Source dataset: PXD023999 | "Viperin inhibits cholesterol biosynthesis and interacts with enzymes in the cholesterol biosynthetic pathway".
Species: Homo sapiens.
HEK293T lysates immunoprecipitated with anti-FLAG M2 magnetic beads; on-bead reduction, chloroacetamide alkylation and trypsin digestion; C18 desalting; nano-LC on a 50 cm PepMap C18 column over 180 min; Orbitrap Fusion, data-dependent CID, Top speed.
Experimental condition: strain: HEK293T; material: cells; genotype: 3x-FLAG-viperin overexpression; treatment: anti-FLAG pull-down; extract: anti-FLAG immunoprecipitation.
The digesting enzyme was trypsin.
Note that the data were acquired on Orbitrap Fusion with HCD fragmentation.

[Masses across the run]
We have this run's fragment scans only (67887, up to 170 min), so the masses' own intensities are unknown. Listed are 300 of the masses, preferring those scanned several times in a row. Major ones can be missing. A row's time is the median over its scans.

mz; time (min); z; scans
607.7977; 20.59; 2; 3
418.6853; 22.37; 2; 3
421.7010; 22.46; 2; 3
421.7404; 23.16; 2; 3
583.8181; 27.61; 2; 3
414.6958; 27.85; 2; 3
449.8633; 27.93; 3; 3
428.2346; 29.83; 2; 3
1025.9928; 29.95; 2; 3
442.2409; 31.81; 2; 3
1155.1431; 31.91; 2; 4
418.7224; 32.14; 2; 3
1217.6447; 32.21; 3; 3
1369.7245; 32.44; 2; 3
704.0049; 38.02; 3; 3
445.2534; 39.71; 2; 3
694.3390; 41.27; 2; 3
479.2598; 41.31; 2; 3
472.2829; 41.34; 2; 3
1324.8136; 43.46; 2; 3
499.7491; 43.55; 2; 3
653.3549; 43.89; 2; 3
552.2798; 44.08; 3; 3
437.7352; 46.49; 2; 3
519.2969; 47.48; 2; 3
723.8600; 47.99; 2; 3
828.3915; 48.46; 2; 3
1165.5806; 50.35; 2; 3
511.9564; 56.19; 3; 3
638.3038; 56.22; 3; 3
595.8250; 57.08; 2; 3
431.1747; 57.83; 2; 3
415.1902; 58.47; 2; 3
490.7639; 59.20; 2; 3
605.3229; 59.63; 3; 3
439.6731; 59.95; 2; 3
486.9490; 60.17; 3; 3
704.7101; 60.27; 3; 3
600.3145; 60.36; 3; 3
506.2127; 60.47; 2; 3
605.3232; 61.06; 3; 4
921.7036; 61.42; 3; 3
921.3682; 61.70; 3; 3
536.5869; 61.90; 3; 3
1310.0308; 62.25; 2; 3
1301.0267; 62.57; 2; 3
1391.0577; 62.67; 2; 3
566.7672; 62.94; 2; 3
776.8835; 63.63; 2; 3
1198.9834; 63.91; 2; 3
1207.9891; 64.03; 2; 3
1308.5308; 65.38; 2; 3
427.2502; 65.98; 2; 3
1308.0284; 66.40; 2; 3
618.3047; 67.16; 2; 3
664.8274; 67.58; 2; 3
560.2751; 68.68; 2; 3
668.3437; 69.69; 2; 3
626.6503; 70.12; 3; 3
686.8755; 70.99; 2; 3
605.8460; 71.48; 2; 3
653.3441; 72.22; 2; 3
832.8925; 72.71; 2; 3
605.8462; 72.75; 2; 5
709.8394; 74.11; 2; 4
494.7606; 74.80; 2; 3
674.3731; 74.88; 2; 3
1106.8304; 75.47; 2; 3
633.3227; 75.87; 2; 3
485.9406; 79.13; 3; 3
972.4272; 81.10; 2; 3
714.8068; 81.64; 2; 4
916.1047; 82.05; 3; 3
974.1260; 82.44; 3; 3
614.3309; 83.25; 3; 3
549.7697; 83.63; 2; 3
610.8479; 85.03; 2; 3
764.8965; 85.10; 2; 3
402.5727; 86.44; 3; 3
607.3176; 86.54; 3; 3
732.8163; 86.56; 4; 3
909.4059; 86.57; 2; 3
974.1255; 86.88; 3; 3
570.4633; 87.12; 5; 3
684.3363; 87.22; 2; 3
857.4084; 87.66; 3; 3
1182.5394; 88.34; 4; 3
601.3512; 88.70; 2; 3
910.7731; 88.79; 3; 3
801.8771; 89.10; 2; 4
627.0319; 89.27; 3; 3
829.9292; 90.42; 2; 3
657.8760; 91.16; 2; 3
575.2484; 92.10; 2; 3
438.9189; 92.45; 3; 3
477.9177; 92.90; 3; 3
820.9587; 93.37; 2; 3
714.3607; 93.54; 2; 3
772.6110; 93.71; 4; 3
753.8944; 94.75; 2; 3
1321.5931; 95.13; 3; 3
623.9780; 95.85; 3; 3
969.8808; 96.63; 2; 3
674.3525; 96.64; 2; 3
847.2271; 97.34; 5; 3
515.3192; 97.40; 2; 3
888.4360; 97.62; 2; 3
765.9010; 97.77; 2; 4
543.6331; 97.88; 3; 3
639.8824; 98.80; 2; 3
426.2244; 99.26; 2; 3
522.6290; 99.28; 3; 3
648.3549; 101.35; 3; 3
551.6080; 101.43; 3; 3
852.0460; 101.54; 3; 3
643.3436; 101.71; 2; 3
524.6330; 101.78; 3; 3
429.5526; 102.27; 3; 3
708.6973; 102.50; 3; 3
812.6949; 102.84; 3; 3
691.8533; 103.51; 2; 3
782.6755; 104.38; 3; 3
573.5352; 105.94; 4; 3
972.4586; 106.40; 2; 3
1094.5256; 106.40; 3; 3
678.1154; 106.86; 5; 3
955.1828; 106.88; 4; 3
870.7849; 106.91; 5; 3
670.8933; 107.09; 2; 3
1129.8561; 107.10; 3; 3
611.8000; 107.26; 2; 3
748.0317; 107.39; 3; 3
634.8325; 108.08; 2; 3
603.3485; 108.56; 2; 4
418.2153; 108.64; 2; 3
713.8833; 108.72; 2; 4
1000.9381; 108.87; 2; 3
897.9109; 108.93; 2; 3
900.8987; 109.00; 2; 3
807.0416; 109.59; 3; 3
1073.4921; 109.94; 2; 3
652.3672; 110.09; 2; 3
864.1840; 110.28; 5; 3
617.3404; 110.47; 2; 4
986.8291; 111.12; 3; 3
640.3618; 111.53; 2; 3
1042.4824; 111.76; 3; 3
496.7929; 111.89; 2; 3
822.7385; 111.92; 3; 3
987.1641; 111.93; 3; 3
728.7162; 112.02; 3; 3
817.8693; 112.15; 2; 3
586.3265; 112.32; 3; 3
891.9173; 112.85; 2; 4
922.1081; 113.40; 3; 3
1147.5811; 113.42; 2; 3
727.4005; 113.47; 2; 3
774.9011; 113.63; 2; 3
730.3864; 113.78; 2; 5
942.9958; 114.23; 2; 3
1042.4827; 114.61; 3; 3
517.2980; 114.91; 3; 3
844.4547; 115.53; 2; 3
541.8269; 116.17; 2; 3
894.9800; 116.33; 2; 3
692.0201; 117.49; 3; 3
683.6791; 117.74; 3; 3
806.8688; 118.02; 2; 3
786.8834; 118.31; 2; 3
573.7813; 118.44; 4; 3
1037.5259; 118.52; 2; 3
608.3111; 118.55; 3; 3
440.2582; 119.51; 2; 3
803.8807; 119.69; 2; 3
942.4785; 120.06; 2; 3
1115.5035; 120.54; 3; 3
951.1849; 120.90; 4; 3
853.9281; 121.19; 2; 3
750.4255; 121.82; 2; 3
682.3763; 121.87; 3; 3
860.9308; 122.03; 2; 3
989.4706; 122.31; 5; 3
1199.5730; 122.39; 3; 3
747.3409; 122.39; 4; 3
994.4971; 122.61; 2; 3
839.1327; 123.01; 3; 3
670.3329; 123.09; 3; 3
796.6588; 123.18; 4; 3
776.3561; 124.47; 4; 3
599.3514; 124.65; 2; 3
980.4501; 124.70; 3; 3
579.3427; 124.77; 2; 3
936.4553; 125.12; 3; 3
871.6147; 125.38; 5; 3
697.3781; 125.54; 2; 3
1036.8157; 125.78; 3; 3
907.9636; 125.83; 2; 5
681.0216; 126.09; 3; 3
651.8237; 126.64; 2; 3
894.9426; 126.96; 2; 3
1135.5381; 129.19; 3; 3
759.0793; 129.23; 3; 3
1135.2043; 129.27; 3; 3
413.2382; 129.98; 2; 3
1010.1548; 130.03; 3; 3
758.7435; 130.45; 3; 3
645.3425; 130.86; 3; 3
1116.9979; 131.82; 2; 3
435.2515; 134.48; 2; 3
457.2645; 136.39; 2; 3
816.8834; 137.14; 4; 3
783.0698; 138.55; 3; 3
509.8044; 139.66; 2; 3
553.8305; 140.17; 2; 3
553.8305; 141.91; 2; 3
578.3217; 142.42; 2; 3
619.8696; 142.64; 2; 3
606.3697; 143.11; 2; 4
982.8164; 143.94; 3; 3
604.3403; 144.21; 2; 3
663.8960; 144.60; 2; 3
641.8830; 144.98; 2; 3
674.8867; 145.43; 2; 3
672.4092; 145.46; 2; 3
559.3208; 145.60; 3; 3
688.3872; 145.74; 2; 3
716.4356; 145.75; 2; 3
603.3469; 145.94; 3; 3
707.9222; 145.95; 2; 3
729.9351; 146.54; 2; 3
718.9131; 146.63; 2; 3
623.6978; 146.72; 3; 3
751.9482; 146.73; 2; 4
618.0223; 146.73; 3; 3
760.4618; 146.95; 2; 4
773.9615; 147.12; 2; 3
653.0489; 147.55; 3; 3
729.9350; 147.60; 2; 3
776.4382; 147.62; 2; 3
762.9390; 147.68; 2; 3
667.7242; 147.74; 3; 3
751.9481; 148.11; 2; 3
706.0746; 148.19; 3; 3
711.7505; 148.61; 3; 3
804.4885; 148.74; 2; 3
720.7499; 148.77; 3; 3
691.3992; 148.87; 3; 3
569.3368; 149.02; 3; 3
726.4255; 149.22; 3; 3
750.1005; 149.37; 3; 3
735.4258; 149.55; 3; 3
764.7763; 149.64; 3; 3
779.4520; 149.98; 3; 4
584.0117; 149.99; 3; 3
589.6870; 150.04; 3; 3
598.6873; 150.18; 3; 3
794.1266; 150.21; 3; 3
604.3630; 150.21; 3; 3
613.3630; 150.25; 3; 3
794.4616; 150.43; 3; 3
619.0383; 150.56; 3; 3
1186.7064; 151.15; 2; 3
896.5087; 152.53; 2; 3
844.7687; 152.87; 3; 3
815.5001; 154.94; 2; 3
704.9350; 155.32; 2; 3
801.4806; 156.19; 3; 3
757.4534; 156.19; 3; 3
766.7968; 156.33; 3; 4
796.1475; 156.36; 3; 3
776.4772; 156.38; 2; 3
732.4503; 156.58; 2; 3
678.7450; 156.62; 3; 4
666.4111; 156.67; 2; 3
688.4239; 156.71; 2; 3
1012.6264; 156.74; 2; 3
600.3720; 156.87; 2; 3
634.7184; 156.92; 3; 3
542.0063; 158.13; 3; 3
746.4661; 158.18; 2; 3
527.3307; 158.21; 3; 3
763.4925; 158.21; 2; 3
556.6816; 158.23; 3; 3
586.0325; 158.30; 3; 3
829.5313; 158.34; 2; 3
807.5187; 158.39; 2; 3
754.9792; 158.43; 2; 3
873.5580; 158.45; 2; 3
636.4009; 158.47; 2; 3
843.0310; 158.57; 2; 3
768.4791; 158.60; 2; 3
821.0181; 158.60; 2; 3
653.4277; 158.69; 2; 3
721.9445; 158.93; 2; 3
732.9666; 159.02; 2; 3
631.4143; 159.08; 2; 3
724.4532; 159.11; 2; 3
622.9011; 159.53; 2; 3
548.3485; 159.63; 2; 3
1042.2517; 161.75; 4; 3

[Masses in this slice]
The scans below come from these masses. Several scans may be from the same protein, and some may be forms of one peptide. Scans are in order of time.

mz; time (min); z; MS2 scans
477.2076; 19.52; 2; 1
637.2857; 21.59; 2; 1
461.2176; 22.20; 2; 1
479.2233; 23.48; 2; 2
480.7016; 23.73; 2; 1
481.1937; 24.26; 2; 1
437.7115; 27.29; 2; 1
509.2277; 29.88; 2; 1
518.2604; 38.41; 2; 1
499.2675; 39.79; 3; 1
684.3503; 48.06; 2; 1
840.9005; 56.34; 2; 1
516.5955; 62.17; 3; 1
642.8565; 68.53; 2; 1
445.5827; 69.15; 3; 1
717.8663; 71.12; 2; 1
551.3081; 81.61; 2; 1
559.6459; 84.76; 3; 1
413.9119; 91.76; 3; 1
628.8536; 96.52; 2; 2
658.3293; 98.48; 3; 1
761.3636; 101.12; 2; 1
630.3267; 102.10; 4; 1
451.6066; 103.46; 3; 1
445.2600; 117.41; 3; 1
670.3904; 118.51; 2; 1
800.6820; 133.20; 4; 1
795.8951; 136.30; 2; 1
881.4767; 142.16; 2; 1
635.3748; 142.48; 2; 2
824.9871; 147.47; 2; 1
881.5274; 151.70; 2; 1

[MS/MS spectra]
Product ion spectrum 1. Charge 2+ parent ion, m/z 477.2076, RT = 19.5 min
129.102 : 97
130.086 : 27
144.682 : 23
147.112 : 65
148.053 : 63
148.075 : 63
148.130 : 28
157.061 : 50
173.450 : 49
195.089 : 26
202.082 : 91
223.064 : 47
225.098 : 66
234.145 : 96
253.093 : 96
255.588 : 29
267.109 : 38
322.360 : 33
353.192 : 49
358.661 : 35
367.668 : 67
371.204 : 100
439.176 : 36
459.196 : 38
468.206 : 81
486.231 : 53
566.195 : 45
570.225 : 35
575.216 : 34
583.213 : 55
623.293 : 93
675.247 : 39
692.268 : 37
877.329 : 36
Proposed sequence: SNEHDHSK
Match confidence: near certain, 99%
Source protein: Peptidyl-prolyl cis-trans isomerase G (PPIG, Q13427)
Fragment annotation: 371.204 (y(3)) | 129.102 (y(1)-H2O) | 234.145 (y(2)) | 253.093 (int HD) | 623.293 (y(5)) | 202.082 (b(2)) | 468.206 (precursor-H2O^2) | 367.668 (y(6)-H2O^2) | 225.098 (int HS) | 147.112 (y(1)) | 583.213 (b(5)) | 486.231 (y(4)) | 353.192 (y(3)-H2O) | 267.109 (int EH) | 130.086 (y(1)-NH3)

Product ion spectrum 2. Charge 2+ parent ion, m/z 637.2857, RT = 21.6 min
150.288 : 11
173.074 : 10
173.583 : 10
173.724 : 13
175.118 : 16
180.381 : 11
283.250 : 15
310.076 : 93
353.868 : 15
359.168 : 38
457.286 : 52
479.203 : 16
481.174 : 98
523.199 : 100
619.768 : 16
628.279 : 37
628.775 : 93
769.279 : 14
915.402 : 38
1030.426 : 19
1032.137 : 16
Proposed sequence: SRDHNSSNNSR
Match confidence: very likely, 90%
Source protein: Peptidyl-prolyl cis-trans isomerase G (PPIG, Q13427)
Fragment annotation: 628.775 (precursor-NH3^2) | 359.168 (b(3)) | 915.402 (y(8)) | 628.279 (precursor-H2O^2) | 1030.426 (y(9)) | 175.118 (y(1)) | 479.203 (b(4)-NH3)

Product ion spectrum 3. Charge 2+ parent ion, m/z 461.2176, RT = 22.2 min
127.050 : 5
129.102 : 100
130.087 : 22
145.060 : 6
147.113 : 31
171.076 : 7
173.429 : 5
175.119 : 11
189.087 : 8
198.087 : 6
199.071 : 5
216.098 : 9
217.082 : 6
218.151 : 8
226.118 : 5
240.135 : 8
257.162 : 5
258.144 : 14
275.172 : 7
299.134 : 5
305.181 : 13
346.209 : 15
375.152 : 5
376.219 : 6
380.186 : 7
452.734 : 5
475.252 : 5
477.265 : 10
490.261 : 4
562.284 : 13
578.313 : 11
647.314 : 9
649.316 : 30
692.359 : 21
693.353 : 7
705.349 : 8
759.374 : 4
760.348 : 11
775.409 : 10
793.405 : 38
Proposed sequence: GSQSSEAQK
Match confidence: near certain, 99%
Source protein: Nucleolar protein 9 (NOP9, Q86U38)
Fragment annotation: 129.102 (y(1)-H2O) | 147.113 (y(1)) | 649.316 (y(6)) | 130.087 (y(1)-NH3) | 346.209 (y(3)) | 258.144 (y(2)-NH3) | 562.284 (y(5)) | 760.348 (y(7)-NH3) | 380.186 (y(7)-H2O^2) | 275.172 (y(2)) | 145.060 (b(2)) | 127.050 (b(2)-H2O) | 257.162 (y(2)-H2O) | 475.252 (y(4)) | 375.152 (int SSEA)

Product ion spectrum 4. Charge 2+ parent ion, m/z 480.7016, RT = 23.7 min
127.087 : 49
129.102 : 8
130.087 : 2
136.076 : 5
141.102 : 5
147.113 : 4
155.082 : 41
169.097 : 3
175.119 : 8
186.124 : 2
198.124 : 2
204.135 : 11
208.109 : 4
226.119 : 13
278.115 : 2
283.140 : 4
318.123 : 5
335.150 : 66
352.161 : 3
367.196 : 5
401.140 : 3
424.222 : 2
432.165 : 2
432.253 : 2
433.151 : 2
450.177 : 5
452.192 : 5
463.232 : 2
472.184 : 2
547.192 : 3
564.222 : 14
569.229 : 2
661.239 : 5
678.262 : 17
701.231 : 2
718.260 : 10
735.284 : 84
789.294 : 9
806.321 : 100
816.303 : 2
Proposed sequence: GPAGNNDC(+57.02)R
Match confidence: near certain, 99%
Source protein: Serine/arginine-rich splicing factor 1 (SRSF1, Q07955)
Fragment annotation: 806.321 (y(7)) | 735.284 (y(6)) | 335.150 (y(2)) | 127.087 (a(2)) | 155.082 (b(2)) | 678.262 (y(5)) | 564.222 (y(4)) | 226.119 (b(3)) | 718.260 (y(6)-NH3) | 789.294 (y(7)-NH3) | 175.119 (y(1)) | 318.123 (y(2)-NH3) | 452.192 (y(8)^2) | 141.102 (int PA-CO) | 661.239 (y(5)-NH3) | 450.177 (y(3)) | 208.109 (b(3)-H2O) | 283.140 (b(4)) | 169.097 (int PA) | 547.192 (y(4)-NH3) | 401.140 (int GNND) | 432.165 (y(3)-H2O) | 569.229 (int PAGNND) | 198.124 (a(3)) | 433.151 (y(3)-NH3) | 472.184 (precursor-NH3^2)

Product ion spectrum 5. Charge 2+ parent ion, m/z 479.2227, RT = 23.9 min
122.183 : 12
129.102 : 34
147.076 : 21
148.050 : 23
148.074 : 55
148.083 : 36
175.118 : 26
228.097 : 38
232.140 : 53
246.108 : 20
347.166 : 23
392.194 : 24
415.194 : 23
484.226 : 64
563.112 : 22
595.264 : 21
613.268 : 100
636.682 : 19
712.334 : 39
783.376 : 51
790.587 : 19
Proposed sequence: SSAVEHDGR
Match confidence: near certain, 99%
Source protein: Multiple PDZ domain protein (MPDZ, O75970)
Fragment annotation: 613.268 (y(5)) | 484.226 (y(4)) | 232.140 (y(2)) | 783.376 (y(7)) | 712.334 (y(6)) | 228.097 (b(3)-H2O) | 175.118 (y(1)) | 392.194 (y(7)^2) | 347.166 (y(3)) | 595.264 (y(5)-H2O) | 147.076 (a(2)) | 246.108 (b(3))

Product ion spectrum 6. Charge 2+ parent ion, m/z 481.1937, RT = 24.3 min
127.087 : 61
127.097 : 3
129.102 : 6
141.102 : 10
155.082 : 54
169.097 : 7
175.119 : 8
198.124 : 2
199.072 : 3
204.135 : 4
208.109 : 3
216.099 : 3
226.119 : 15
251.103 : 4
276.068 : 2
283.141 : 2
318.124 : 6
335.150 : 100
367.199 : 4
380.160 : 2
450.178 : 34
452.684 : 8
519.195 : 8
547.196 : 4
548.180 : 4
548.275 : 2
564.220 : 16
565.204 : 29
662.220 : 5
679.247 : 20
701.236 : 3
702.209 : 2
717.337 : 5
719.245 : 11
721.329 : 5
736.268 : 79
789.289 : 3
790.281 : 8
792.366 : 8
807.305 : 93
Compared with scan 4, the neutral mass is about 0.98 Da heavier. Shared peaks include that scan's b(2), b(3), b(4), y(1), y(2) and y(3). Shifted by that mass, divided by the ion's charge: that scan's y(4) to 565.204, y(5) to 679.247, y(6) to 736.268, y(7) to 807.305, y(8)^2 to 452.684.
Proposed sequence: GPAGNN(+0.98)DC(+57.02)R
Match confidence: likely, 80%
Lower-ranked matches: GPAGN(+0.98)NDC(+57.02)R - long shot, 20%
Source protein: Serine/arginine-rich splicing factor 1 (SRSF1, Q07955)
Fragment annotation, taking the likeliest candidate: 335.150 (y(2)) | 807.305 (y(7)) | 736.268 (y(6)) | 127.087 (a(2)) | 155.082 (b(2)) | 450.178 (y(3)) | 565.204 (y(4)) | 679.247 (y(5)) | 226.119 (b(3)) | 719.245 (y(6)-NH3) | 141.102 (int PA-CO) | 175.119 (y(1)) | 790.281 (y(7)-NH3) | 452.684 (y(8)^2) | 169.097 (int PA) | 318.124 (y(2)-NH3) | 662.220 (y(5)-NH3) | 547.196 (y(4)-H2O) | 548.180 (y(4)-NH3) | 208.109 (b(3)-H2O) | 789.289 (y(7)-H2O) | 380.160 (b(5)-NH3) | 198.124 (a(3)) | 276.068 (int DC(+57.02)) | 283.141 (b(4))

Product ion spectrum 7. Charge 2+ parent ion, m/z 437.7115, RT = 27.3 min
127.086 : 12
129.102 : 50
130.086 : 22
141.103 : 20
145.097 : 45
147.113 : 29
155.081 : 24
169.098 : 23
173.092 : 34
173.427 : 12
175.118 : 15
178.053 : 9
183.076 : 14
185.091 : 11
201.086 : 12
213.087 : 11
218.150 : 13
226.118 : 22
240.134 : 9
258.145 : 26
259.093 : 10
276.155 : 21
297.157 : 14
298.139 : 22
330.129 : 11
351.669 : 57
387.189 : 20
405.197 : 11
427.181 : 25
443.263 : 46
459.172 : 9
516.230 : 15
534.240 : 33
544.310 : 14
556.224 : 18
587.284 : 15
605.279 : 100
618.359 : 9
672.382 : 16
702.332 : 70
Proposed sequence: ATPAEEEK
Match confidence: near certain, 99%
Source protein: Periodic tryptophan protein 2 homolog (PWP2, Q15269)
Fragment annotation: 605.279 (y(5)) | 702.332 (y(6)) | 351.669 (y(6)^2) | 129.102 (y(1)-H2O) | 145.097 (a(2)) | 173.092 (b(2)) | 534.240 (y(4)) | 147.113 (y(1)) | 258.145 (y(2)-H2O) | 427.181 (int PAEE) | 155.081 (b(2)-H2O) | 169.098 (int PA) | 298.139 (int PAE) | 130.086 (y(1)-NH3) | 276.155 (y(2)) | 387.189 (y(3)-H2O) | 141.103 (int PA-CO) | 556.224 (int PAEEE) | 516.230 (y(4)-H2O) | 183.076 (int AE-H2O) | 201.086 (int AE) | 330.129 (int AEE) | 405.197 (y(3)) | 259.093 (int EE) | 459.172 (int AEEE)

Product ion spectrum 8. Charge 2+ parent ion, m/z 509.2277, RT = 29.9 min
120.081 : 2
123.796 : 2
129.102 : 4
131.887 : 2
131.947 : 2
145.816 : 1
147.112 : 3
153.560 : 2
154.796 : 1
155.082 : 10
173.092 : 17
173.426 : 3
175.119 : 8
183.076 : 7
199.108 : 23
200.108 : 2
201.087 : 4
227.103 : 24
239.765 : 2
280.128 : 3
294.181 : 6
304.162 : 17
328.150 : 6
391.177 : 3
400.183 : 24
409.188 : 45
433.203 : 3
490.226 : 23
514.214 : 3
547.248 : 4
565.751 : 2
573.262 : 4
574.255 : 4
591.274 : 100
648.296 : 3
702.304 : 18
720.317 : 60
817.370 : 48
Proposed sequence: EAPETGEER
Match confidence: near certain, 99%
Source protein: Nucleolar protein 9 (NOP9, Q86U38)
Fragment annotation: 591.274 (y(5)) | 720.317 (y(6)) | 817.370 (y(7)) | 409.188 (y(7)^2) | 227.103 (int PE) | 400.183 (y(7)-H2O^2) | 199.108 (int PE-CO) | 490.226 (y(4)) | 702.304 (y(6)-H2O) | 173.092 (a(2)) | 304.162 (y(2)) | 175.119 (y(1)) | 183.076 (b(2)-H2O) | 328.150 (int PET) | 573.262 (y(5)-H2O) | 201.087 (b(2)) | 280.128 (b(3)-H2O) | 514.214 (int PETGE) | 433.203 (y(3))

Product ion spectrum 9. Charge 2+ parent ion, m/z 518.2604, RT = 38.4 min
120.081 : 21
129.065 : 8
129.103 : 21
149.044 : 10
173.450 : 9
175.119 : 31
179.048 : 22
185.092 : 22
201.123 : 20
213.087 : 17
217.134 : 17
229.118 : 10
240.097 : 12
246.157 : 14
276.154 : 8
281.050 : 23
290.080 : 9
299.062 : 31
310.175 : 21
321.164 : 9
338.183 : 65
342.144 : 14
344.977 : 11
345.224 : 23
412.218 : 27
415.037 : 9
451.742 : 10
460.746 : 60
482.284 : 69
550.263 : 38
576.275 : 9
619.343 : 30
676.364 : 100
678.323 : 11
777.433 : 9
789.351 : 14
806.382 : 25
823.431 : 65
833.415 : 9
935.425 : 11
Proposed sequence: DPFGHHVAR
Match confidence: near certain, 99%
Source protein: Nucleolar protein 9 (NOP9, Q86U38)
Fragment annotation: 676.364 (y(6)) | 482.284 (y(4)) | 823.431 (y(7)) | 460.746 (y(8)^2) | 175.119 (y(1)) | 619.343 (y(5)) | 412.218 (y(7)^2) | 345.224 (y(3)) | 185.092 (a(2)) | 310.175 (y(5)^2) | 120.081 (Imm-F) | 213.087 (b(2)) | 342.144 (b(3)-H2O) | 246.157 (y(2))
Probably co-isolated: VEQQPDYR [z=2] - 229.118 (b(2)) | 338.183 (y(2)) | 550.263 (y(4)) | 678.323 (y(5)) | 806.382 (y(6)) | 935.425 (y(7))

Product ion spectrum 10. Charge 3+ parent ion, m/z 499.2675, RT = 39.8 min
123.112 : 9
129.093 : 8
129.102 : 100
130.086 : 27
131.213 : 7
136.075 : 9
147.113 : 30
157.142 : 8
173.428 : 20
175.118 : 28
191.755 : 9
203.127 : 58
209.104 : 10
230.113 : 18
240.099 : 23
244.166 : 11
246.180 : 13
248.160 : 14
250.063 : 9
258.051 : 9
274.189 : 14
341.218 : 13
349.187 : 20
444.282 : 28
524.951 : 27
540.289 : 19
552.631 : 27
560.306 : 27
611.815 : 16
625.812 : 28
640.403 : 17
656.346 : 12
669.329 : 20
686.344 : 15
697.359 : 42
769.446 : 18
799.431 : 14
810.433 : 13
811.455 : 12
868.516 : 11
Proposed sequence: KTQNDVLHAENVK
Match confidence: very likely, 90%
Source protein: Radixin (RDX, P35241)
Fragment annotation: 129.102 (y(1)-H2O) | 697.359 (y(6)) | 147.113 (y(1)) | 625.812 (b(11)^2) | 560.306 (y(5)) | 130.086 (y(1)-NH3) | 349.187 (y(6)^2) | 669.329 (b(6)-NH3) | 686.344 (b(6)) | 799.431 (b(7)) | 246.180 (y(2)) | 810.433 (y(7))

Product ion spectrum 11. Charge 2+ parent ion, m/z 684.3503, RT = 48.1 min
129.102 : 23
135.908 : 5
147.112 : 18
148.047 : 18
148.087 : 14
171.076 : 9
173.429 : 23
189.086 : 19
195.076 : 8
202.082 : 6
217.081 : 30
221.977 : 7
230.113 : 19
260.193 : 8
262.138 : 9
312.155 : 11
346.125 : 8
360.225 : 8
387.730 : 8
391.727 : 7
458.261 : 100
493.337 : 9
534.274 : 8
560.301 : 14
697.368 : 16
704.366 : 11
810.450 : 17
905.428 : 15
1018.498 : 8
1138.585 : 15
Against scan 10, this peptide measures about 128.09 Da lighter. The peaks in common include that scan's y(1), y(5), y(6) and y(7).
Proposed sequence: TQNDVLHAENVK
Match confidence: near certain, 99%
Source protein: Radixin (RDX, P35241)
Fragment annotation: 129.102 (y(1)-H2O) | 230.113 (b(2)) | 147.112 (y(1)) | 810.450 (y(7)) | 697.368 (y(6)) | 1138.585 (y(10)) | 560.301 (y(5)) | 360.225 (y(3))

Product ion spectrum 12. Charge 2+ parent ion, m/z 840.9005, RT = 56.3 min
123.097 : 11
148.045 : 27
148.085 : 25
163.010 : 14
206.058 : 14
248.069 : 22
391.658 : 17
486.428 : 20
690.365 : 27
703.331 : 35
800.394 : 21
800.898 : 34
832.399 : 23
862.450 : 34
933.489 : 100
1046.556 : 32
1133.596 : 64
Proposed sequence: SC(+57.02)QTASIATASASAQAR
Match confidence: very likely, 90%
Source protein: Cytoplasmic dynein 2 intermediate chain 2 (DYNC2I2, Q96EX3)
Fragment annotation: 933.489 (y(10)) | 1133.596 (y(12)) | 862.450 (y(9)) | 1046.556 (y(11)) | 690.365 (y(7)) | 832.399 (precursor-NH3^2) | 248.069 (b(2))

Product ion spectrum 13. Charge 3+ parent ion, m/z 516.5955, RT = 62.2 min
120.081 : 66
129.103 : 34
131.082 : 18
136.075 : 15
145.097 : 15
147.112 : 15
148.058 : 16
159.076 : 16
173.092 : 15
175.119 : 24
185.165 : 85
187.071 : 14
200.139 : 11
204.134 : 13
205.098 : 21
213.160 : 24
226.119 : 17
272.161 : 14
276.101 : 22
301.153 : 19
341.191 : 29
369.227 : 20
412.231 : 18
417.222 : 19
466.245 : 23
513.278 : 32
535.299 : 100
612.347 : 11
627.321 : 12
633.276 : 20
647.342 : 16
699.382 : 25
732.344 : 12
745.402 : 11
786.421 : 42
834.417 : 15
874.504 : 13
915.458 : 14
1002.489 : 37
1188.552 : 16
Proposed sequence: LVFGESESSVTAHGK
Match confidence: near certain, 99%
Source protein: Zinc finger CCHC domain-containing protein 12 (ZCCHC12, Q6PEW1) (or a close relative)
Fragment annotation: 185.165 (a(2)) | 120.081 (Imm-F) | 1002.489 (y(10)) | 129.103 (y(1)-H2O) | 513.278 (y(5)) | 341.191 (y(3)) | 699.382 (y(7)) | 213.160 (b(2)) | 205.098 (int FG) | 412.231 (y(4)) | 1188.552 (y(12)) | 159.076 (int GE-CO) | 147.112 (y(1)) | 173.092 (int TA) | 145.097 (int TA-CO) | 187.071 (int GE) | 272.161 (int VTA) | 915.458 (y(9)) | 204.134 (y(2)) | 612.347 (y(6))

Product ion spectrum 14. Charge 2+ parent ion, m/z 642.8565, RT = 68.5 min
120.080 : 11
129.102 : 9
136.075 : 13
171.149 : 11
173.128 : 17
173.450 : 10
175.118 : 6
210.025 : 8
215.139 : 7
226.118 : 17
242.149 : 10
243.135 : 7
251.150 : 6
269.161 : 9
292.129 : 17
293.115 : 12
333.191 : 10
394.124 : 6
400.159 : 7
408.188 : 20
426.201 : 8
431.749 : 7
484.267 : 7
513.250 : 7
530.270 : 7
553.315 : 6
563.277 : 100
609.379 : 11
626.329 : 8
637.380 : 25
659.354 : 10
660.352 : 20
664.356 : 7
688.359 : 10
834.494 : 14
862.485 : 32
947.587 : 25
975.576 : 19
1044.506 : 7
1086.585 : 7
Proposed sequence: VVGRPQPQLQY
Match confidence: likely, 80%
Source protein: Mannosyl-oligosaccharide glucosidase (MOGS, Q13724), if the peptide is right
Fragment annotation: 862.485 (b(8)) | 947.587 (a(9)) | 637.380 (b(6)) | 975.576 (b(9)) | 292.129 (y(2)-H2O) | 834.494 (a(8)) | 136.075 (Imm-Y) | 293.115 (y(2)-NH3) | 171.149 (a(2)) | 431.749 (b(8)^2)

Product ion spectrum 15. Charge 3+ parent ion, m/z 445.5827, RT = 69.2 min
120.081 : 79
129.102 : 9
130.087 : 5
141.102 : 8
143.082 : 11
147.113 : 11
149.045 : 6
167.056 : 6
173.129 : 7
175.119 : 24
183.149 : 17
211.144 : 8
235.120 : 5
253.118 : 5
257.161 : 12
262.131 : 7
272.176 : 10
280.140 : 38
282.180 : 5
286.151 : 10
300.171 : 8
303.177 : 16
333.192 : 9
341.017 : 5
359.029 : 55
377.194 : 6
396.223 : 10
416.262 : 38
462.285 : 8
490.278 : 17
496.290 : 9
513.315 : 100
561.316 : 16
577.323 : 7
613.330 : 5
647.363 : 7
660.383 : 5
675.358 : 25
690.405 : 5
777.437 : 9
Proposed sequence: AAHPIANFPLQR
Match confidence: near certain, 99%
Source protein: Nucleolar protein 9 (NOP9, Q86U38)
Fragment annotation: 513.315 (y(4)) | 120.081 (Imm-F) | 416.262 (y(3)) | 280.140 (b(3)) | 675.358 (b(7)) | 175.119 (y(1)) | 183.149 (int PI-CO) | 490.278 (b(5)) | 561.316 (b(6)) | 303.177 (y(2)) | 257.161 (y(4)^2) | 143.082 (b(2)) | 396.223 (int PIAN) | 286.151 (y(2)-NH3) | 496.290 (y(4)-NH3) | 211.144 (int PI) | 462.285 (a(5)) | 262.131 (b(3)-H2O) | 647.363 (a(7)) | 377.194 (b(4)) | 660.383 (y(5)) | 282.180 (int PIA) | 235.120 (int HP)

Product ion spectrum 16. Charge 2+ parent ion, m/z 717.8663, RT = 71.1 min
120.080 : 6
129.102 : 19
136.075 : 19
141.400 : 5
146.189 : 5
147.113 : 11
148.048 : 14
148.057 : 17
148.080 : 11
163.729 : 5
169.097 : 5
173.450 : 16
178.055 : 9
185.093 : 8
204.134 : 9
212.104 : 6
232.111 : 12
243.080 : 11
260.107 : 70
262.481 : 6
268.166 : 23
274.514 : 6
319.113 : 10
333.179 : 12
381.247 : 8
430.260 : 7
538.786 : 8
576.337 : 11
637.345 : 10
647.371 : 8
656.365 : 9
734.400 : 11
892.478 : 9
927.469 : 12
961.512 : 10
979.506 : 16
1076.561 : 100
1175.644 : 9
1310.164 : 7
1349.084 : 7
Proposed sequence: VC(+57.02)VPSSASALGTASK
Match confidence: near certain, 99%
Source protein: E3 ubiquitin-protein ligase CBL (CBL, P22681)
Fragment annotation: 1076.561 (y(12)) | 260.107 (b(2)) | 129.102 (y(1)-H2O) | 979.506 (y(11)) | 232.111 (a(2)) | 147.113 (y(1)) | 576.337 (y(6)) | 734.400 (y(8)) | 961.512 (y(11)-H2O) | 892.478 (y(10)) | 1175.644 (y(13)) | 185.093 (int PS) | 538.786 (y(12)^2) | 647.371 (y(7))

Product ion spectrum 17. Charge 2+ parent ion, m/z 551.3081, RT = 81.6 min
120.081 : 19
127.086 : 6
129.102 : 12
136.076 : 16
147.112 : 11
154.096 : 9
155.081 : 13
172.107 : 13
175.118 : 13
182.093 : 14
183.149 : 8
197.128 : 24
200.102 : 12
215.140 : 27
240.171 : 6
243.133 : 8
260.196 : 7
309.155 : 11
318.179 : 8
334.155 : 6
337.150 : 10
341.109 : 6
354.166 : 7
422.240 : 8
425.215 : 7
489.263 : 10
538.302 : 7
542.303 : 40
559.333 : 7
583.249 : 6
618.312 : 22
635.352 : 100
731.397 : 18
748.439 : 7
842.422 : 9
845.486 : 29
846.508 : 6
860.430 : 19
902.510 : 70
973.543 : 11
Proposed sequence: QAGPLPLSYR
Match confidence: near certain, 99%
Source protein: Mannosyl-oligosaccharide glucosidase (MOGS, Q13724)
Fragment annotation: 635.352 (y(5)) | 902.510 (y(8)) | 542.303 (precursor-H2O^2) | 845.486 (y(7)) | 731.397 (y(6)-NH3) | 136.076 (Imm-Y) | 182.093 (b(2)-H2O) | 155.081 (int GP) | 172.107 (a(2)) | 175.118 (y(1)) | 200.102 (b(2)) | 973.543 (y(9)) | 337.150 (b(4)-NH3) | 318.179 (y(5)^2) | 538.302 (y(4)) | 748.439 (y(6)) | 425.215 (y(3)) | 127.086 (int GP-CO)

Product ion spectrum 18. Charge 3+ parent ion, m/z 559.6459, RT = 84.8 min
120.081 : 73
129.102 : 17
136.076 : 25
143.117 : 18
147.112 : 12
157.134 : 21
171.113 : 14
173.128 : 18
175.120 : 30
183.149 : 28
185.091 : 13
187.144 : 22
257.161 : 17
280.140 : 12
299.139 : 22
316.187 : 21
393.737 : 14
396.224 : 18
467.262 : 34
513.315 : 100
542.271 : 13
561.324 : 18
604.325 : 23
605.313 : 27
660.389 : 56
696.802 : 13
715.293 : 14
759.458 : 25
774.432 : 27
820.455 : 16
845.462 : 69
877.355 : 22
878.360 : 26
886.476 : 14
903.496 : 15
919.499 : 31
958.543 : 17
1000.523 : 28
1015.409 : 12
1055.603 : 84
Compared with scan 15, this peptide measures about 342.19 Da heavier. Shared peaks include scan 15's y(1), y(4), y(4)^2 and y(5). Shifted by that mass: that scan's b(6) to 903.496 (b(9) here).
Proposed sequence: QTLAAHPIANFPLQR
Match confidence: near certain, 99%
Source protein: Nucleolar protein 9 (NOP9, Q86U38)
Fragment annotation: 513.315 (y(4)) | 1055.603 (y(9)) | 120.081 (Imm-F) | 845.462 (y(7)) | 660.389 (y(5)) | 467.262 (b(5)-H2O) | 175.120 (y(1)) | 1000.523 (b(10)-NH3) | 774.432 (y(6)) | 605.313 (b(6)-NH3) | 604.325 (b(6)-H2O) | 396.224 (b(4)-H2O) | 257.161 (y(4)^2) | 958.543 (y(8)) | 903.496 (b(9)) | 886.476 (b(9)-NH3) | 280.140 (int AAH)

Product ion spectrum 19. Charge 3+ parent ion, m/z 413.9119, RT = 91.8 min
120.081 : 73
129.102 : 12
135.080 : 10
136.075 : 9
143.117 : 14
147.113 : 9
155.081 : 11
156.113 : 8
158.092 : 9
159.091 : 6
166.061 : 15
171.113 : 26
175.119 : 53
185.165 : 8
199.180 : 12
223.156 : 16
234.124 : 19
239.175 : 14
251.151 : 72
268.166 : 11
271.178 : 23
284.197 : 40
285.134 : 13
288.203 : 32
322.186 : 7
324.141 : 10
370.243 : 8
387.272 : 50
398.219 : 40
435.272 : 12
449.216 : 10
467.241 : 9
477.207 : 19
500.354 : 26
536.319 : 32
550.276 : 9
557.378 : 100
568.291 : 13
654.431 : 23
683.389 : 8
Proposed sequence: LHFSTPGLVLR
Match confidence: near certain, 99%
Source protein: Nucleolar protein 9 (NOP9, Q86U38)
Fragment annotation: 557.378 (y(5)) | 120.081 (Imm-F) | 251.151 (b(2)) | 175.119 (y(1)) | 387.272 (y(3)) | 398.219 (b(3)) | 288.203 (y(2)) | 171.113 (int GL) | 500.354 (y(4)) | 271.178 (y(2)-NH3) | 654.431 (y(6)) | 234.124 (b(4)-H2O^2) | 223.156 (a(2)) | 143.117 (int GL-CO) | 285.134 (int HF) | 568.291 (b(5)-H2O) | 155.081 (int PG) | 268.166 (int PGL) | 158.092 (y(1)-NH3) | 467.241 (b(4)-H2O) | 370.243 (y(3)-NH3)

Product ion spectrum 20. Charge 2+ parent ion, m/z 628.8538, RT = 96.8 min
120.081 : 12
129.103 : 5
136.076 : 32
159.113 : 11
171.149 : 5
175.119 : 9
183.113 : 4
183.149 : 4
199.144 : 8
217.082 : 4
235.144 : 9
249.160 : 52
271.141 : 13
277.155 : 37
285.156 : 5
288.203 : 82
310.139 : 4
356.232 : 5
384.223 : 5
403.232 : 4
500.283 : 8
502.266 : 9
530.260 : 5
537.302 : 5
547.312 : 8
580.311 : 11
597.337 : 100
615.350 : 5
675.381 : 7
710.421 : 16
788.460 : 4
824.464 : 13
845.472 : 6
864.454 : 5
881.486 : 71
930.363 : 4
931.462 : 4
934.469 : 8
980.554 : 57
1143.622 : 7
Proposed sequence: IYVGNLPPDIR
Match confidence: near certain, 99%
Source protein: Serine/arginine-rich splicing factor 1 (SRSF1, Q07955)
Fragment annotation: 597.337 (y(5)) | 288.203 (y(2)) | 881.486 (y(8)) | 980.554 (y(9)) | 249.160 (a(2)) | 277.155 (b(2)) | 136.076 (Imm-Y) | 710.421 (y(6)) | 824.464 (y(7)) | 271.141 (int VGN) | 580.311 (y(5)-NH3) | 175.119 (y(1)) | 500.283 (y(4)) | 1143.622 (y(10)) | 285.156 (int GNL) | 530.260 (b(5)-NH3) | 864.454 (y(8)-NH3) | 384.223 (int VGNL) | 310.139 (int PPD) | 403.232 (y(3))

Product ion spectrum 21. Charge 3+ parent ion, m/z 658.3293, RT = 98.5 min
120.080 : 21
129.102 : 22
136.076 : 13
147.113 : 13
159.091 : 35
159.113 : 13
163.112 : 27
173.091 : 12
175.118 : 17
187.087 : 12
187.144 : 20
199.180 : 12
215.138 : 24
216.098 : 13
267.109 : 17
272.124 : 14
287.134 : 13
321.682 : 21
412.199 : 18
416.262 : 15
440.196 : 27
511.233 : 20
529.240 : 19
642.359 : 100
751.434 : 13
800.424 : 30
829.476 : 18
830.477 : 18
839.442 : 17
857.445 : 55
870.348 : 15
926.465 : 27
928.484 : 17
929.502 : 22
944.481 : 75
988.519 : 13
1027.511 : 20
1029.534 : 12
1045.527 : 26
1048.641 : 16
Proposed sequence: EAAWAITNATSGGTPEQIR
Match confidence: near certain, 99%
Source protein: Importin subunit alpha-7 (KPNA6, O60684) (or a close relative)
Fragment annotation: 642.359 (y(5)) | 944.481 (y(9)) | 857.445 (y(8)) | 159.091 (Imm-W) | 800.424 (y(7)) | 926.465 (y(9)-H2O) | 440.196 (b(4)-H2O) | 1045.527 (y(10)) | 215.138 (int IT) | 321.682 (y(5)^2) | 511.233 (b(5)-H2O) | 1027.511 (y(10)-H2O) | 187.144 (int IT-CO) | 529.240 (b(5)) | 839.442 (y(8)-H2O) | 175.118 (y(1)) | 416.262 (y(3)) | 272.124 (b(3)) | 287.134 (int TNA) | 216.098 (int TN) | 173.091 (a(2))

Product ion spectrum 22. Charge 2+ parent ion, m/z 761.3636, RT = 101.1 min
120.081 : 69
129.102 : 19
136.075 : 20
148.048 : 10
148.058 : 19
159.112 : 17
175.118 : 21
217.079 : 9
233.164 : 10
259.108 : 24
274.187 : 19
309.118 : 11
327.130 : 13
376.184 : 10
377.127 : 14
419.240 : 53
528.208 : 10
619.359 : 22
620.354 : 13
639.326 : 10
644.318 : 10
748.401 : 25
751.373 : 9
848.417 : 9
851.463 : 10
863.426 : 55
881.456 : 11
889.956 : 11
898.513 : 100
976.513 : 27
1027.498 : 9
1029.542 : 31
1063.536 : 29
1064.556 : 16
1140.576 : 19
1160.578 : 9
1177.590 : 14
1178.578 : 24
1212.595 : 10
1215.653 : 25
Proposed sequence: ESQNSLDESLPFR
Match confidence: near certain, 99%
Source protein: Putative RNA polymerase II subunit B1 CTD phosphatase RPAP2 (RPAP2, Q8IXW5)
Fragment annotation: 120.081 (Imm-F) | 863.426 (y(7)) | 419.240 (y(3)) | 1063.536 (y(9)) | 976.513 (y(8)) | 748.401 (y(6)) | 619.359 (y(5)) | 175.118 (y(1)) | 1177.590 (y(10)) | 327.130 (b(3)-H2O) | 644.318 (y(11)-H2O^2) | 528.208 (b(5)-H2O) | 217.079 (b(2)) | 1160.578 (y(10)-NH3)

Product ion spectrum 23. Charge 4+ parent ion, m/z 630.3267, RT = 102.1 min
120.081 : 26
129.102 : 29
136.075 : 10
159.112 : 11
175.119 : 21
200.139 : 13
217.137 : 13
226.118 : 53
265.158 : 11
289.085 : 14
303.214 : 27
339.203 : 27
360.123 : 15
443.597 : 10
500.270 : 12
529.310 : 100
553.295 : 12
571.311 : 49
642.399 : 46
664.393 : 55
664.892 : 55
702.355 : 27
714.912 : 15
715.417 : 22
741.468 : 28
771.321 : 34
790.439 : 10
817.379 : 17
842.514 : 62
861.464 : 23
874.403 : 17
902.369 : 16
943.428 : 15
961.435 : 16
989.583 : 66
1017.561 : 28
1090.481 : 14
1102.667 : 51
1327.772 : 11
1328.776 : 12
Proposed sequence: KIEEAMDGSETPQLFTVLPEKR
Match confidence: near certain, 99%
Source protein: Splicing factor 3B subunit 2 (SF3B2, Q13435)
Fragment annotation: 529.310 (y(4)) | 989.583 (y(8)) | 842.514 (y(7)) | 664.892 (y(11)^2 M+1) | 664.393 (y(11)^2) | 226.118 (int PQ) | 1102.667 (y(9)) | 571.311 (b(5)) | 642.399 (y(5)) | 741.468 (y(6)) | 339.203 (int PQL) | 702.355 (b(6)) | 303.214 (y(2)) | 120.081 (Imm-F) | 715.417 (y(12)^2 M+1) | 175.119 (y(1)) | 817.379 (b(7)) | 874.403 (b(8)) | 961.435 (b(9)) | 714.912 (y(12)^2) | 943.428 (b(9)-H2O) | 1090.481 (b(10)) | 1328.776 (y(11) M+1) | 500.270 (b(4)) | 553.295 (b(5)-H2O) | 265.158 (y(4)^2) | 1327.772 (y(11))

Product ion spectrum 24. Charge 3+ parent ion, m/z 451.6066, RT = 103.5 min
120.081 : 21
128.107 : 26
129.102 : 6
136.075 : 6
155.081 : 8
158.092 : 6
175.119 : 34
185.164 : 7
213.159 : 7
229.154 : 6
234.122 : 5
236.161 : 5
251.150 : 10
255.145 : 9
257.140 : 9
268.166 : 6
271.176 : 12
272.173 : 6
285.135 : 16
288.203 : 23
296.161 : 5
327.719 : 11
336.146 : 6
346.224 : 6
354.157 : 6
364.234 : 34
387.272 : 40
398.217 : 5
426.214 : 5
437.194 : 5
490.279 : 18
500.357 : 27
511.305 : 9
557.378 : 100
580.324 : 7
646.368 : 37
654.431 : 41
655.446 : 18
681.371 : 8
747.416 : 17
Against scan 19, the neutral mass is about 113.08 Da heavier. The peaks in common include that scan's y(1), y(2), y(3), y(4), y(5) and y(6). Shifted by that mass: scan 19's b(2) to 364.234 (b(3) here), b(3) to 511.305 (b(4) here).
Proposed sequence: LLHFSTPGLVLR
Match confidence: near certain, 98%
Source protein: Nucleolar protein 9 (NOP9, Q86U38)
Fragment annotation: 557.378 (y(5)) | 654.431 (y(6)) | 387.272 (y(3)) | 175.119 (y(1)) | 364.234 (b(3)) | 500.357 (y(4)) | 288.203 (y(2)) | 120.081 (Imm-F) | 285.135 (int HF) | 271.176 (y(2)-NH3) | 327.719 (y(6)^2) | 251.150 (int LH) | 257.140 (int HF-CO) | 511.305 (b(4)) | 681.371 (b(6)-H2O) | 155.081 (int PG) | 213.159 (int LV) | 185.164 (int LV-CO) | 580.324 (b(5)-H2O) | 268.166 (int PGL) | 158.092 (y(1)-NH3) | 346.224 (b(3)-H2O) | 398.217 (int LHF)

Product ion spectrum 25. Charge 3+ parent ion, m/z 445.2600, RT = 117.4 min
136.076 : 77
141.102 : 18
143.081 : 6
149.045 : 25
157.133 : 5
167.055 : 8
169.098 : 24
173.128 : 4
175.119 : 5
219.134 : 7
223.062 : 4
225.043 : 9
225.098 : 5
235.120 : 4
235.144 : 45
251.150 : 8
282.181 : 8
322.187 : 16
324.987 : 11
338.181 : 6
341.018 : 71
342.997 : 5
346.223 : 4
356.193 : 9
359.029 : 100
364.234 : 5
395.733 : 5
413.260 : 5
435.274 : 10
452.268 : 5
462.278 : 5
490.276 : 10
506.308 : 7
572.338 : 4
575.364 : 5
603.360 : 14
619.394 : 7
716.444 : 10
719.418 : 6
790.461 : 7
Proposed sequence: YVPAIAHLIHSL
Match confidence: near certain, 99%
Source protein: Probable serine carboxypeptidase CPVL (CPVL, Q9H3G5)
Fragment annotation: 136.076 (Imm-Y) | 235.144 (y(4)^2) | 322.187 (int IAH) | 603.360 (int PAIAHL) | 490.276 (int PAIAH) | 435.274 (int IAHL) | 356.193 (y(3)) | 282.181 (int PAI) | 219.134 (y(2)) | 790.461 (y(7)) | 719.418 (y(6)) | 338.181 (y(3)-H2O) | 364.234 (int HLI) | 395.733 (y(7)^2) | 452.268 (y(8)^2)

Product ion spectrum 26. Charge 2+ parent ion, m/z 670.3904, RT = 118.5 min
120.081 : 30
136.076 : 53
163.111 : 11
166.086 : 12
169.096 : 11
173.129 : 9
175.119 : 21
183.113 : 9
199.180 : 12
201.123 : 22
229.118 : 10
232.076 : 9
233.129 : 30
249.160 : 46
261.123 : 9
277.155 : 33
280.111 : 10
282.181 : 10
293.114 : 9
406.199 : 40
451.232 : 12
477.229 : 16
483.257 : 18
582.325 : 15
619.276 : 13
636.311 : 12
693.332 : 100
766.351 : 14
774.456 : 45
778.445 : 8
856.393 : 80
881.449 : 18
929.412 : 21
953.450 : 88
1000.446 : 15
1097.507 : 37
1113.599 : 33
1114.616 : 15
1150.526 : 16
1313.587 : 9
Proposed sequence: LIGPNAPLIFER
Match confidence: likely, 70%
Source protein: Hydroxymethylglutaryl-CoA synthase, cytoplasmic (HMGCS1, Q01581), if the peptide is right
Fragment annotation: 774.456 (y(6)) | 1113.599 (y(10)) | 120.081 (Imm-F) | 175.119 (y(1)) | 199.180 (a(2)) | 451.232 (y(3))

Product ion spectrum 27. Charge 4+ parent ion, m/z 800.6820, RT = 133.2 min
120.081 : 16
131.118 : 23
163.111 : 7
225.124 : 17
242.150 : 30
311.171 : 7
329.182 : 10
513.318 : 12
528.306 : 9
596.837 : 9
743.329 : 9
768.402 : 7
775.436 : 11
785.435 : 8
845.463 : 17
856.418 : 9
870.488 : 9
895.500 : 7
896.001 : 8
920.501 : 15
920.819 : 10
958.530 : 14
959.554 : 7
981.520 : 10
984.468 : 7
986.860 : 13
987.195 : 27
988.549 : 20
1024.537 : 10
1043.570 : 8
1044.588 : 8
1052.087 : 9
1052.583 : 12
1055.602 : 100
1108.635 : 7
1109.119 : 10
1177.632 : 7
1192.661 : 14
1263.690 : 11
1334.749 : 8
Compared with scan 18, this peptide measures about 1522.78 Da heavier. Shared peaks include scan 18's y(4), y(7), y(8) and y(9).
Proposed sequence: LQSLFEEHLQGQLQTLAAHPIANFPLQR
Match confidence: very likely, 90%
Source protein: Nucleolar protein 9 (NOP9, Q86U38)
Fragment annotation: 1055.602 (y(9)) | 242.150 (b(2)) | 987.195 (y(26)^3 M+1) | 845.463 (y(7)) | 225.124 (b(2)-NH3) | 120.081 (Imm-F) | 1192.661 (y(10)) | 958.530 (y(8)) | 986.860 (y(26)^3) | 1052.583 (y(19)^2 M+1) | 513.318 (y(4)) | 1263.690 (y(11)) | 329.182 (b(3)) | 596.837 (y(10)^2) | 1052.087 (y(19)^2) | 528.306 (y(9)^2) | 896.001 (y(16)^2 M+1) | 1334.749 (y(12)) | 1043.570 (y(19)-NH3^2) | 984.468 (b(8)) | 311.171 (b(3)-H2O) | 1108.635 (y(20)^2) | 959.554 (y(17)^2) | 895.500 (y(16)^2)

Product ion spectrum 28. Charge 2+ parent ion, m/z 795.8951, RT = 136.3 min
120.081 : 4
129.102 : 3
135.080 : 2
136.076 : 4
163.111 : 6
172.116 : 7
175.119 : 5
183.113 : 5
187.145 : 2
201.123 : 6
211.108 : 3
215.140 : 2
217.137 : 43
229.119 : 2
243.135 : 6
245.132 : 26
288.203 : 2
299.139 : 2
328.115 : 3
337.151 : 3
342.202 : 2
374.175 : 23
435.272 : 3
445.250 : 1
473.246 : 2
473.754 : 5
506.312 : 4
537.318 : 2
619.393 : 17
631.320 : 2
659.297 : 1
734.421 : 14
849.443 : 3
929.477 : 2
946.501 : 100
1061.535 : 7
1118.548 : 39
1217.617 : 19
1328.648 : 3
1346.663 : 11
Proposed sequence: MLEVGDPDDLAFLR
Match confidence: near certain, 99%
Source protein: Mannosyl-oligosaccharide glucosidase (MOGS, Q13724)
Fragment annotation: 946.501 (y(8)) | 217.137 (a(2)) | 1118.548 (y(10)) | 245.132 (b(2)) | 374.175 (b(3)) | 1217.617 (y(11)) | 619.393 (y(5)) | 734.421 (y(6)) | 1346.663 (y(12)) | 1061.535 (y(9)) | 201.123 (int EV-CO) | 243.135 (int LE) | 473.754 (y(8)^2) | 175.119 (y(1)) | 506.312 (y(4)) | 120.081 (Imm-F) | 1328.648 (y(12)-H2O) | 849.443 (y(7)) | 328.115 (int DPD) | 435.272 (y(3)) | 211.108 (int EV-H2O) | 288.203 (y(2)) | 473.246 (b(4)) | 929.477 (y(8)-NH3) | 229.119 (int EV) | 215.140 (int LE-CO) | 342.202 (int LEV) | 445.250 (a(4))

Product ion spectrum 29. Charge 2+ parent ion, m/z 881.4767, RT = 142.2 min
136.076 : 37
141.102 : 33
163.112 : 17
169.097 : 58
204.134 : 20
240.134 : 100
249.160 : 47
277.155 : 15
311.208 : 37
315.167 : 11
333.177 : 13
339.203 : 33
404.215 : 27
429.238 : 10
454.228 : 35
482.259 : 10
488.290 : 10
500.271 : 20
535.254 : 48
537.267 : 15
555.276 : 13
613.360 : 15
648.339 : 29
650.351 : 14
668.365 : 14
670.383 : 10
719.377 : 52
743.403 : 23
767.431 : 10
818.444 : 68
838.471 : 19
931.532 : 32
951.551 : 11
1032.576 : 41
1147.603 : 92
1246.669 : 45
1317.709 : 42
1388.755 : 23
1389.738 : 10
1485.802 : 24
Proposed sequence: LYPAAVDTIVAIMAEGK
Match confidence: near certain, 99%
Source protein: Malignant T-cell-amplified sequence 1 (MCTS1, Q9ULC4)
Fragment annotation: 240.134 (int PAA) | 1147.603 (y(11)) | 818.444 (y(8)) | 169.097 (int PA) | 719.377 (y(7)) | 535.254 (y(5)) | 249.160 (a(2)) | 1246.669 (y(12)) | 1317.709 (y(13)) | 1032.576 (y(10)) | 136.076 (Imm-Y) | 454.228 (int PAAVD) | 339.203 (int PAAV) | 141.102 (int PA-CO) | 931.532 (y(9)) | 648.339 (y(6)) | 404.215 (y(4)) | 1485.802 (y(15)) | 1388.755 (y(14)) | 743.403 (y(15)^2) | 204.134 (y(2)) | 277.155 (b(2)) | 650.351 (y(13)-H2O^2) | 555.276 (int PAAVDT) | 333.177 (y(3)) | 315.167 (y(3)-H2O) | 429.238 (int VDTI)

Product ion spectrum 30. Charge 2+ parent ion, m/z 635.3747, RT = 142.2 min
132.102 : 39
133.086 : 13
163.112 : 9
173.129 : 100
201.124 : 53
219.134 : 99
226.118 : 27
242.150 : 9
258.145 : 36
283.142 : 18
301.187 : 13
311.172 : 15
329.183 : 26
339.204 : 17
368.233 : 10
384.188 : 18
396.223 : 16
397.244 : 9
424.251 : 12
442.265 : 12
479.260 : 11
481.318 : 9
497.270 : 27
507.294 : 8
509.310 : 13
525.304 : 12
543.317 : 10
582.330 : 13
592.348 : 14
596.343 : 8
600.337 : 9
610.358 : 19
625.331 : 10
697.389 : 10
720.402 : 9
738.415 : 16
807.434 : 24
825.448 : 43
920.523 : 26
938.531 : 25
Proposed sequence: SLGALTGPQLLSL
Match confidence: near certain, 99%
Source protein: Nucleolar protein 9 (NOP9, Q86U38)
Fragment annotation: 173.129 (a(2)) | 219.134 (y(2)) | 201.124 (b(2)) | 825.448 (b(9)) | 132.102 (y(1)) | 258.145 (b(3)) | 226.118 (int PQ) | 329.183 (b(4)) | 920.523 (b(10)-H2O) | 938.531 (b(10)) | 807.434 (b(9)-H2O) | 283.142 (int GPQ) | 384.188 (int TGPQ) | 339.204 (int PQL) | 396.223 (int GPQL) | 311.172 (b(4)-H2O) | 582.330 (b(7)-H2O) | 301.187 (a(4)) | 442.265 (b(5)) | 525.304 (b(6)-H2O) | 424.251 (b(5)-H2O) | 697.389 (b(8)) | 543.317 (b(6)) | 600.337 (b(7)) | 242.150 (int QL)

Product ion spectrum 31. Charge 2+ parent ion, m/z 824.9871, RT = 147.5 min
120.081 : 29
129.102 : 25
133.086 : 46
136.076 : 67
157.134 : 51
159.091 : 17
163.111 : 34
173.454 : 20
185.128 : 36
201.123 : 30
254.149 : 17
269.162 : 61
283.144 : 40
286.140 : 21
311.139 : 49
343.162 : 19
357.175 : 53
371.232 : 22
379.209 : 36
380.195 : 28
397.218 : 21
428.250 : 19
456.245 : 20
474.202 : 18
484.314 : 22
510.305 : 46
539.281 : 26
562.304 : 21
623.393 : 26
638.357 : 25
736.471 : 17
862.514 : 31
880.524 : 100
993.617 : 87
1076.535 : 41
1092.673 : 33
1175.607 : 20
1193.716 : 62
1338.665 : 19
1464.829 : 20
Proposed sequence: ALGDVTVLGSLLLQHL
Match confidence: near certain, 99%
Source protein: Nucleolar protein 9 (NOP9, Q86U38)
Fragment annotation: 880.524 (y(8)) | 993.617 (y(9)) | 1193.716 (y(11)) | 269.162 (y(2)) | 357.175 (b(4)) | 157.134 (a(2)) | 510.305 (y(4)) | 185.128 (b(2)) | 379.209 (y(3)-H2O) | 1092.673 (y(10)) | 862.514 (y(8)-H2O) | 201.123 (int VT) | 380.195 (y(3)-NH3) | 623.393 (y(5)) | 539.281 (b(6)-H2O) | 638.357 (b(7)-H2O) | 397.218 (y(3)) | 286.140 (int LGD) | 456.245 (b(5)) | 1464.829 (y(14)) | 428.250 (a(5)) | 736.471 (y(6))

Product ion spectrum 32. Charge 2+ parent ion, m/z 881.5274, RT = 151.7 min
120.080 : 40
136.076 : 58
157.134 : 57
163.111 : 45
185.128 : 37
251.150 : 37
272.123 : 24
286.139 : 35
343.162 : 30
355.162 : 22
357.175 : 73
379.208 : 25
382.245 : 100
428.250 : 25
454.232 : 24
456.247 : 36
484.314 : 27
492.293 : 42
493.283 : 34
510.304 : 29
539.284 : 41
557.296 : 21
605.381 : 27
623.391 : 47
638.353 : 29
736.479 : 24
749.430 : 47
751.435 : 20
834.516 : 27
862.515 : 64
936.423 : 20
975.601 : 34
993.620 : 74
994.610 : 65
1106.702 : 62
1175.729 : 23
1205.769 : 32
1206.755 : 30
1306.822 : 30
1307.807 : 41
Compared with scan 31, this peptide measures about 113.08 Da heavier. The peaks in common include scan 31's b(2), b(4) and b(5). Moved by the same mass: scan 31's y(2) to 382.245 (y(3) here), y(3) to 510.304 (y(4) here), y(4) to 623.391 (y(5) here), y(5) to 736.479 (y(6) here), y(8) to 993.620 (y(9) here).
Proposed sequence: ALGDVTVLGSLLLQHLL
Match confidence: near certain, 99%
Source protein: Nucleolar protein 9 (NOP9, Q86U38)
Fragment annotation: 382.245 (y(3)) | 993.620 (y(9)) | 357.175 (b(4)) | 1106.702 (y(10)) | 157.134 (a(2)) | 623.391 (y(5)) | 492.293 (y(4)-H2O) | 539.284 (b(6)-H2O) | 185.128 (b(2)) | 251.150 (int HL) | 456.247 (b(5)) | 286.139 (int LGD) | 975.601 (y(9)-H2O) | 493.283 (y(4)-NH3) | 1205.769 (y(11)) | 1306.822 (y(12)) | 638.353 (b(7)-H2O) | 510.304 (y(4)) | 428.250 (a(5)) | 379.208 (int LQH) | 736.479 (y(6)) | 272.123 (int GDV) | 557.296 (b(6)) | 751.435 (b(8)-H2O)

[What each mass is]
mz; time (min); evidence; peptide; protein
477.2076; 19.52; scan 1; SNEHDHSK; PPIG
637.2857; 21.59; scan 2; SRDHNSSNNSR; PPIG
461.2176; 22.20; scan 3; GSQSSEAQK; NOP9
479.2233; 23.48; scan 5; SSAVEHDGR; MPDZ
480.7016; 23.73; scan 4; GPAGNNDC(+57.02)R; SRSF1
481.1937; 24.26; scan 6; GPAGNN(+0.98)DC(+57.02)R (site uncertain); SRSF1
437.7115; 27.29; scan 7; ATPAEEEK; PWP2
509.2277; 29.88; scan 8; EAPETGEER; NOP9
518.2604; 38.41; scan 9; DPFGHHVAR; NOP9
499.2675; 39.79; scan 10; KTQNDVLHAENVK; RDX
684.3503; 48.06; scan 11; TQNDVLHAENVK; RDX
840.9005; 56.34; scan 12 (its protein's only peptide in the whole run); SC(+57.02)QTASIATASASAQAR; DYNC2I2 (rests on one peptide)
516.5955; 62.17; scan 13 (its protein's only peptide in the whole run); LVFGESESSVTAHGK; ZCCHC12 (or a close relative) (rests on one peptide)
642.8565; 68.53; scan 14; VVGRPQPQLQY (uncertain); MOGS, if the peptide is right
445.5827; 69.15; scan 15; AAHPIANFPLQR; NOP9
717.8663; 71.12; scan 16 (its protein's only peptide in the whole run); VC(+57.02)VPSSASALGTASK; CBL (rests on one peptide)
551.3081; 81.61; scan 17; QAGPLPLSYR; MOGS
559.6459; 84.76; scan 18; QTLAAHPIANFPLQR; NOP9
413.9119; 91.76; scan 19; LHFSTPGLVLR; NOP9
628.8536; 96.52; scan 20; IYVGNLPPDIR; SRSF1
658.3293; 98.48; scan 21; EAAWAITNATSGGTPEQIR; KPNA6 (or a close relative)
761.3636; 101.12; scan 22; ESQNSLDESLPFR; RPAP2
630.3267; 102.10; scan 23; KIEEAMDGSETPQLFTVLPEKR; SF3B2
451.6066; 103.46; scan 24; LLHFSTPGLVLR; NOP9
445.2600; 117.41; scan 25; YVPAIAHLIHSL; CPVL
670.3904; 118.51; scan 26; LIGPNAPLIFER (uncertain); HMGCS1, if the peptide is right
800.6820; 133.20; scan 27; LQSLFEEHLQGQLQTLAAHPIANFPLQR; NOP9
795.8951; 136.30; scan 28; MLEVGDPDDLAFLR; MOGS
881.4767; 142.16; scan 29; LYPAAVDTIVAIMAEGK; MCTS1
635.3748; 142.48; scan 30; SLGALTGPQLLSL; NOP9
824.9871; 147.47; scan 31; ALGDVTVLGSLLLQHL; NOP9
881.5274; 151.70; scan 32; ALGDVTVLGSLLLQHLL; NOP9

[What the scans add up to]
- Scans 1 and 2: 2 peptides of Peptidyl-prolyl cis-trans isomerase G (PPIG, Q13427). These scans cover residues 527-534 and 668-678 of its 754 residues.
- Scans 3, 8, 9, 15, 18, 19, 24, 27, 30, 31 and 32: 11 peptides of Nucleolar protein 9 (NOP9, Q86U38). These scans cover residues 74-82, 228-236, 344-371, 478-517 and 594-602 of its 636 residues.
- Scans 4, 6 and 20: 2 peptides of Serine/arginine-rich splicing factor 1 (SRSF1, Q07955). These scans cover residues 9-28 of its 248 residues.
- Scans 10 and 11: 2 peptides of Radixin (RDX, P35241). These scans cover residues 544-556 of its 583 residues.
- Scans 17 and 28: 2 peptides of Mannosyl-oligosaccharide glucosidase (MOGS, Q13724). These scans cover residues 522-535 and 552-561 of its 837 residues. Scan 14 may belong here too.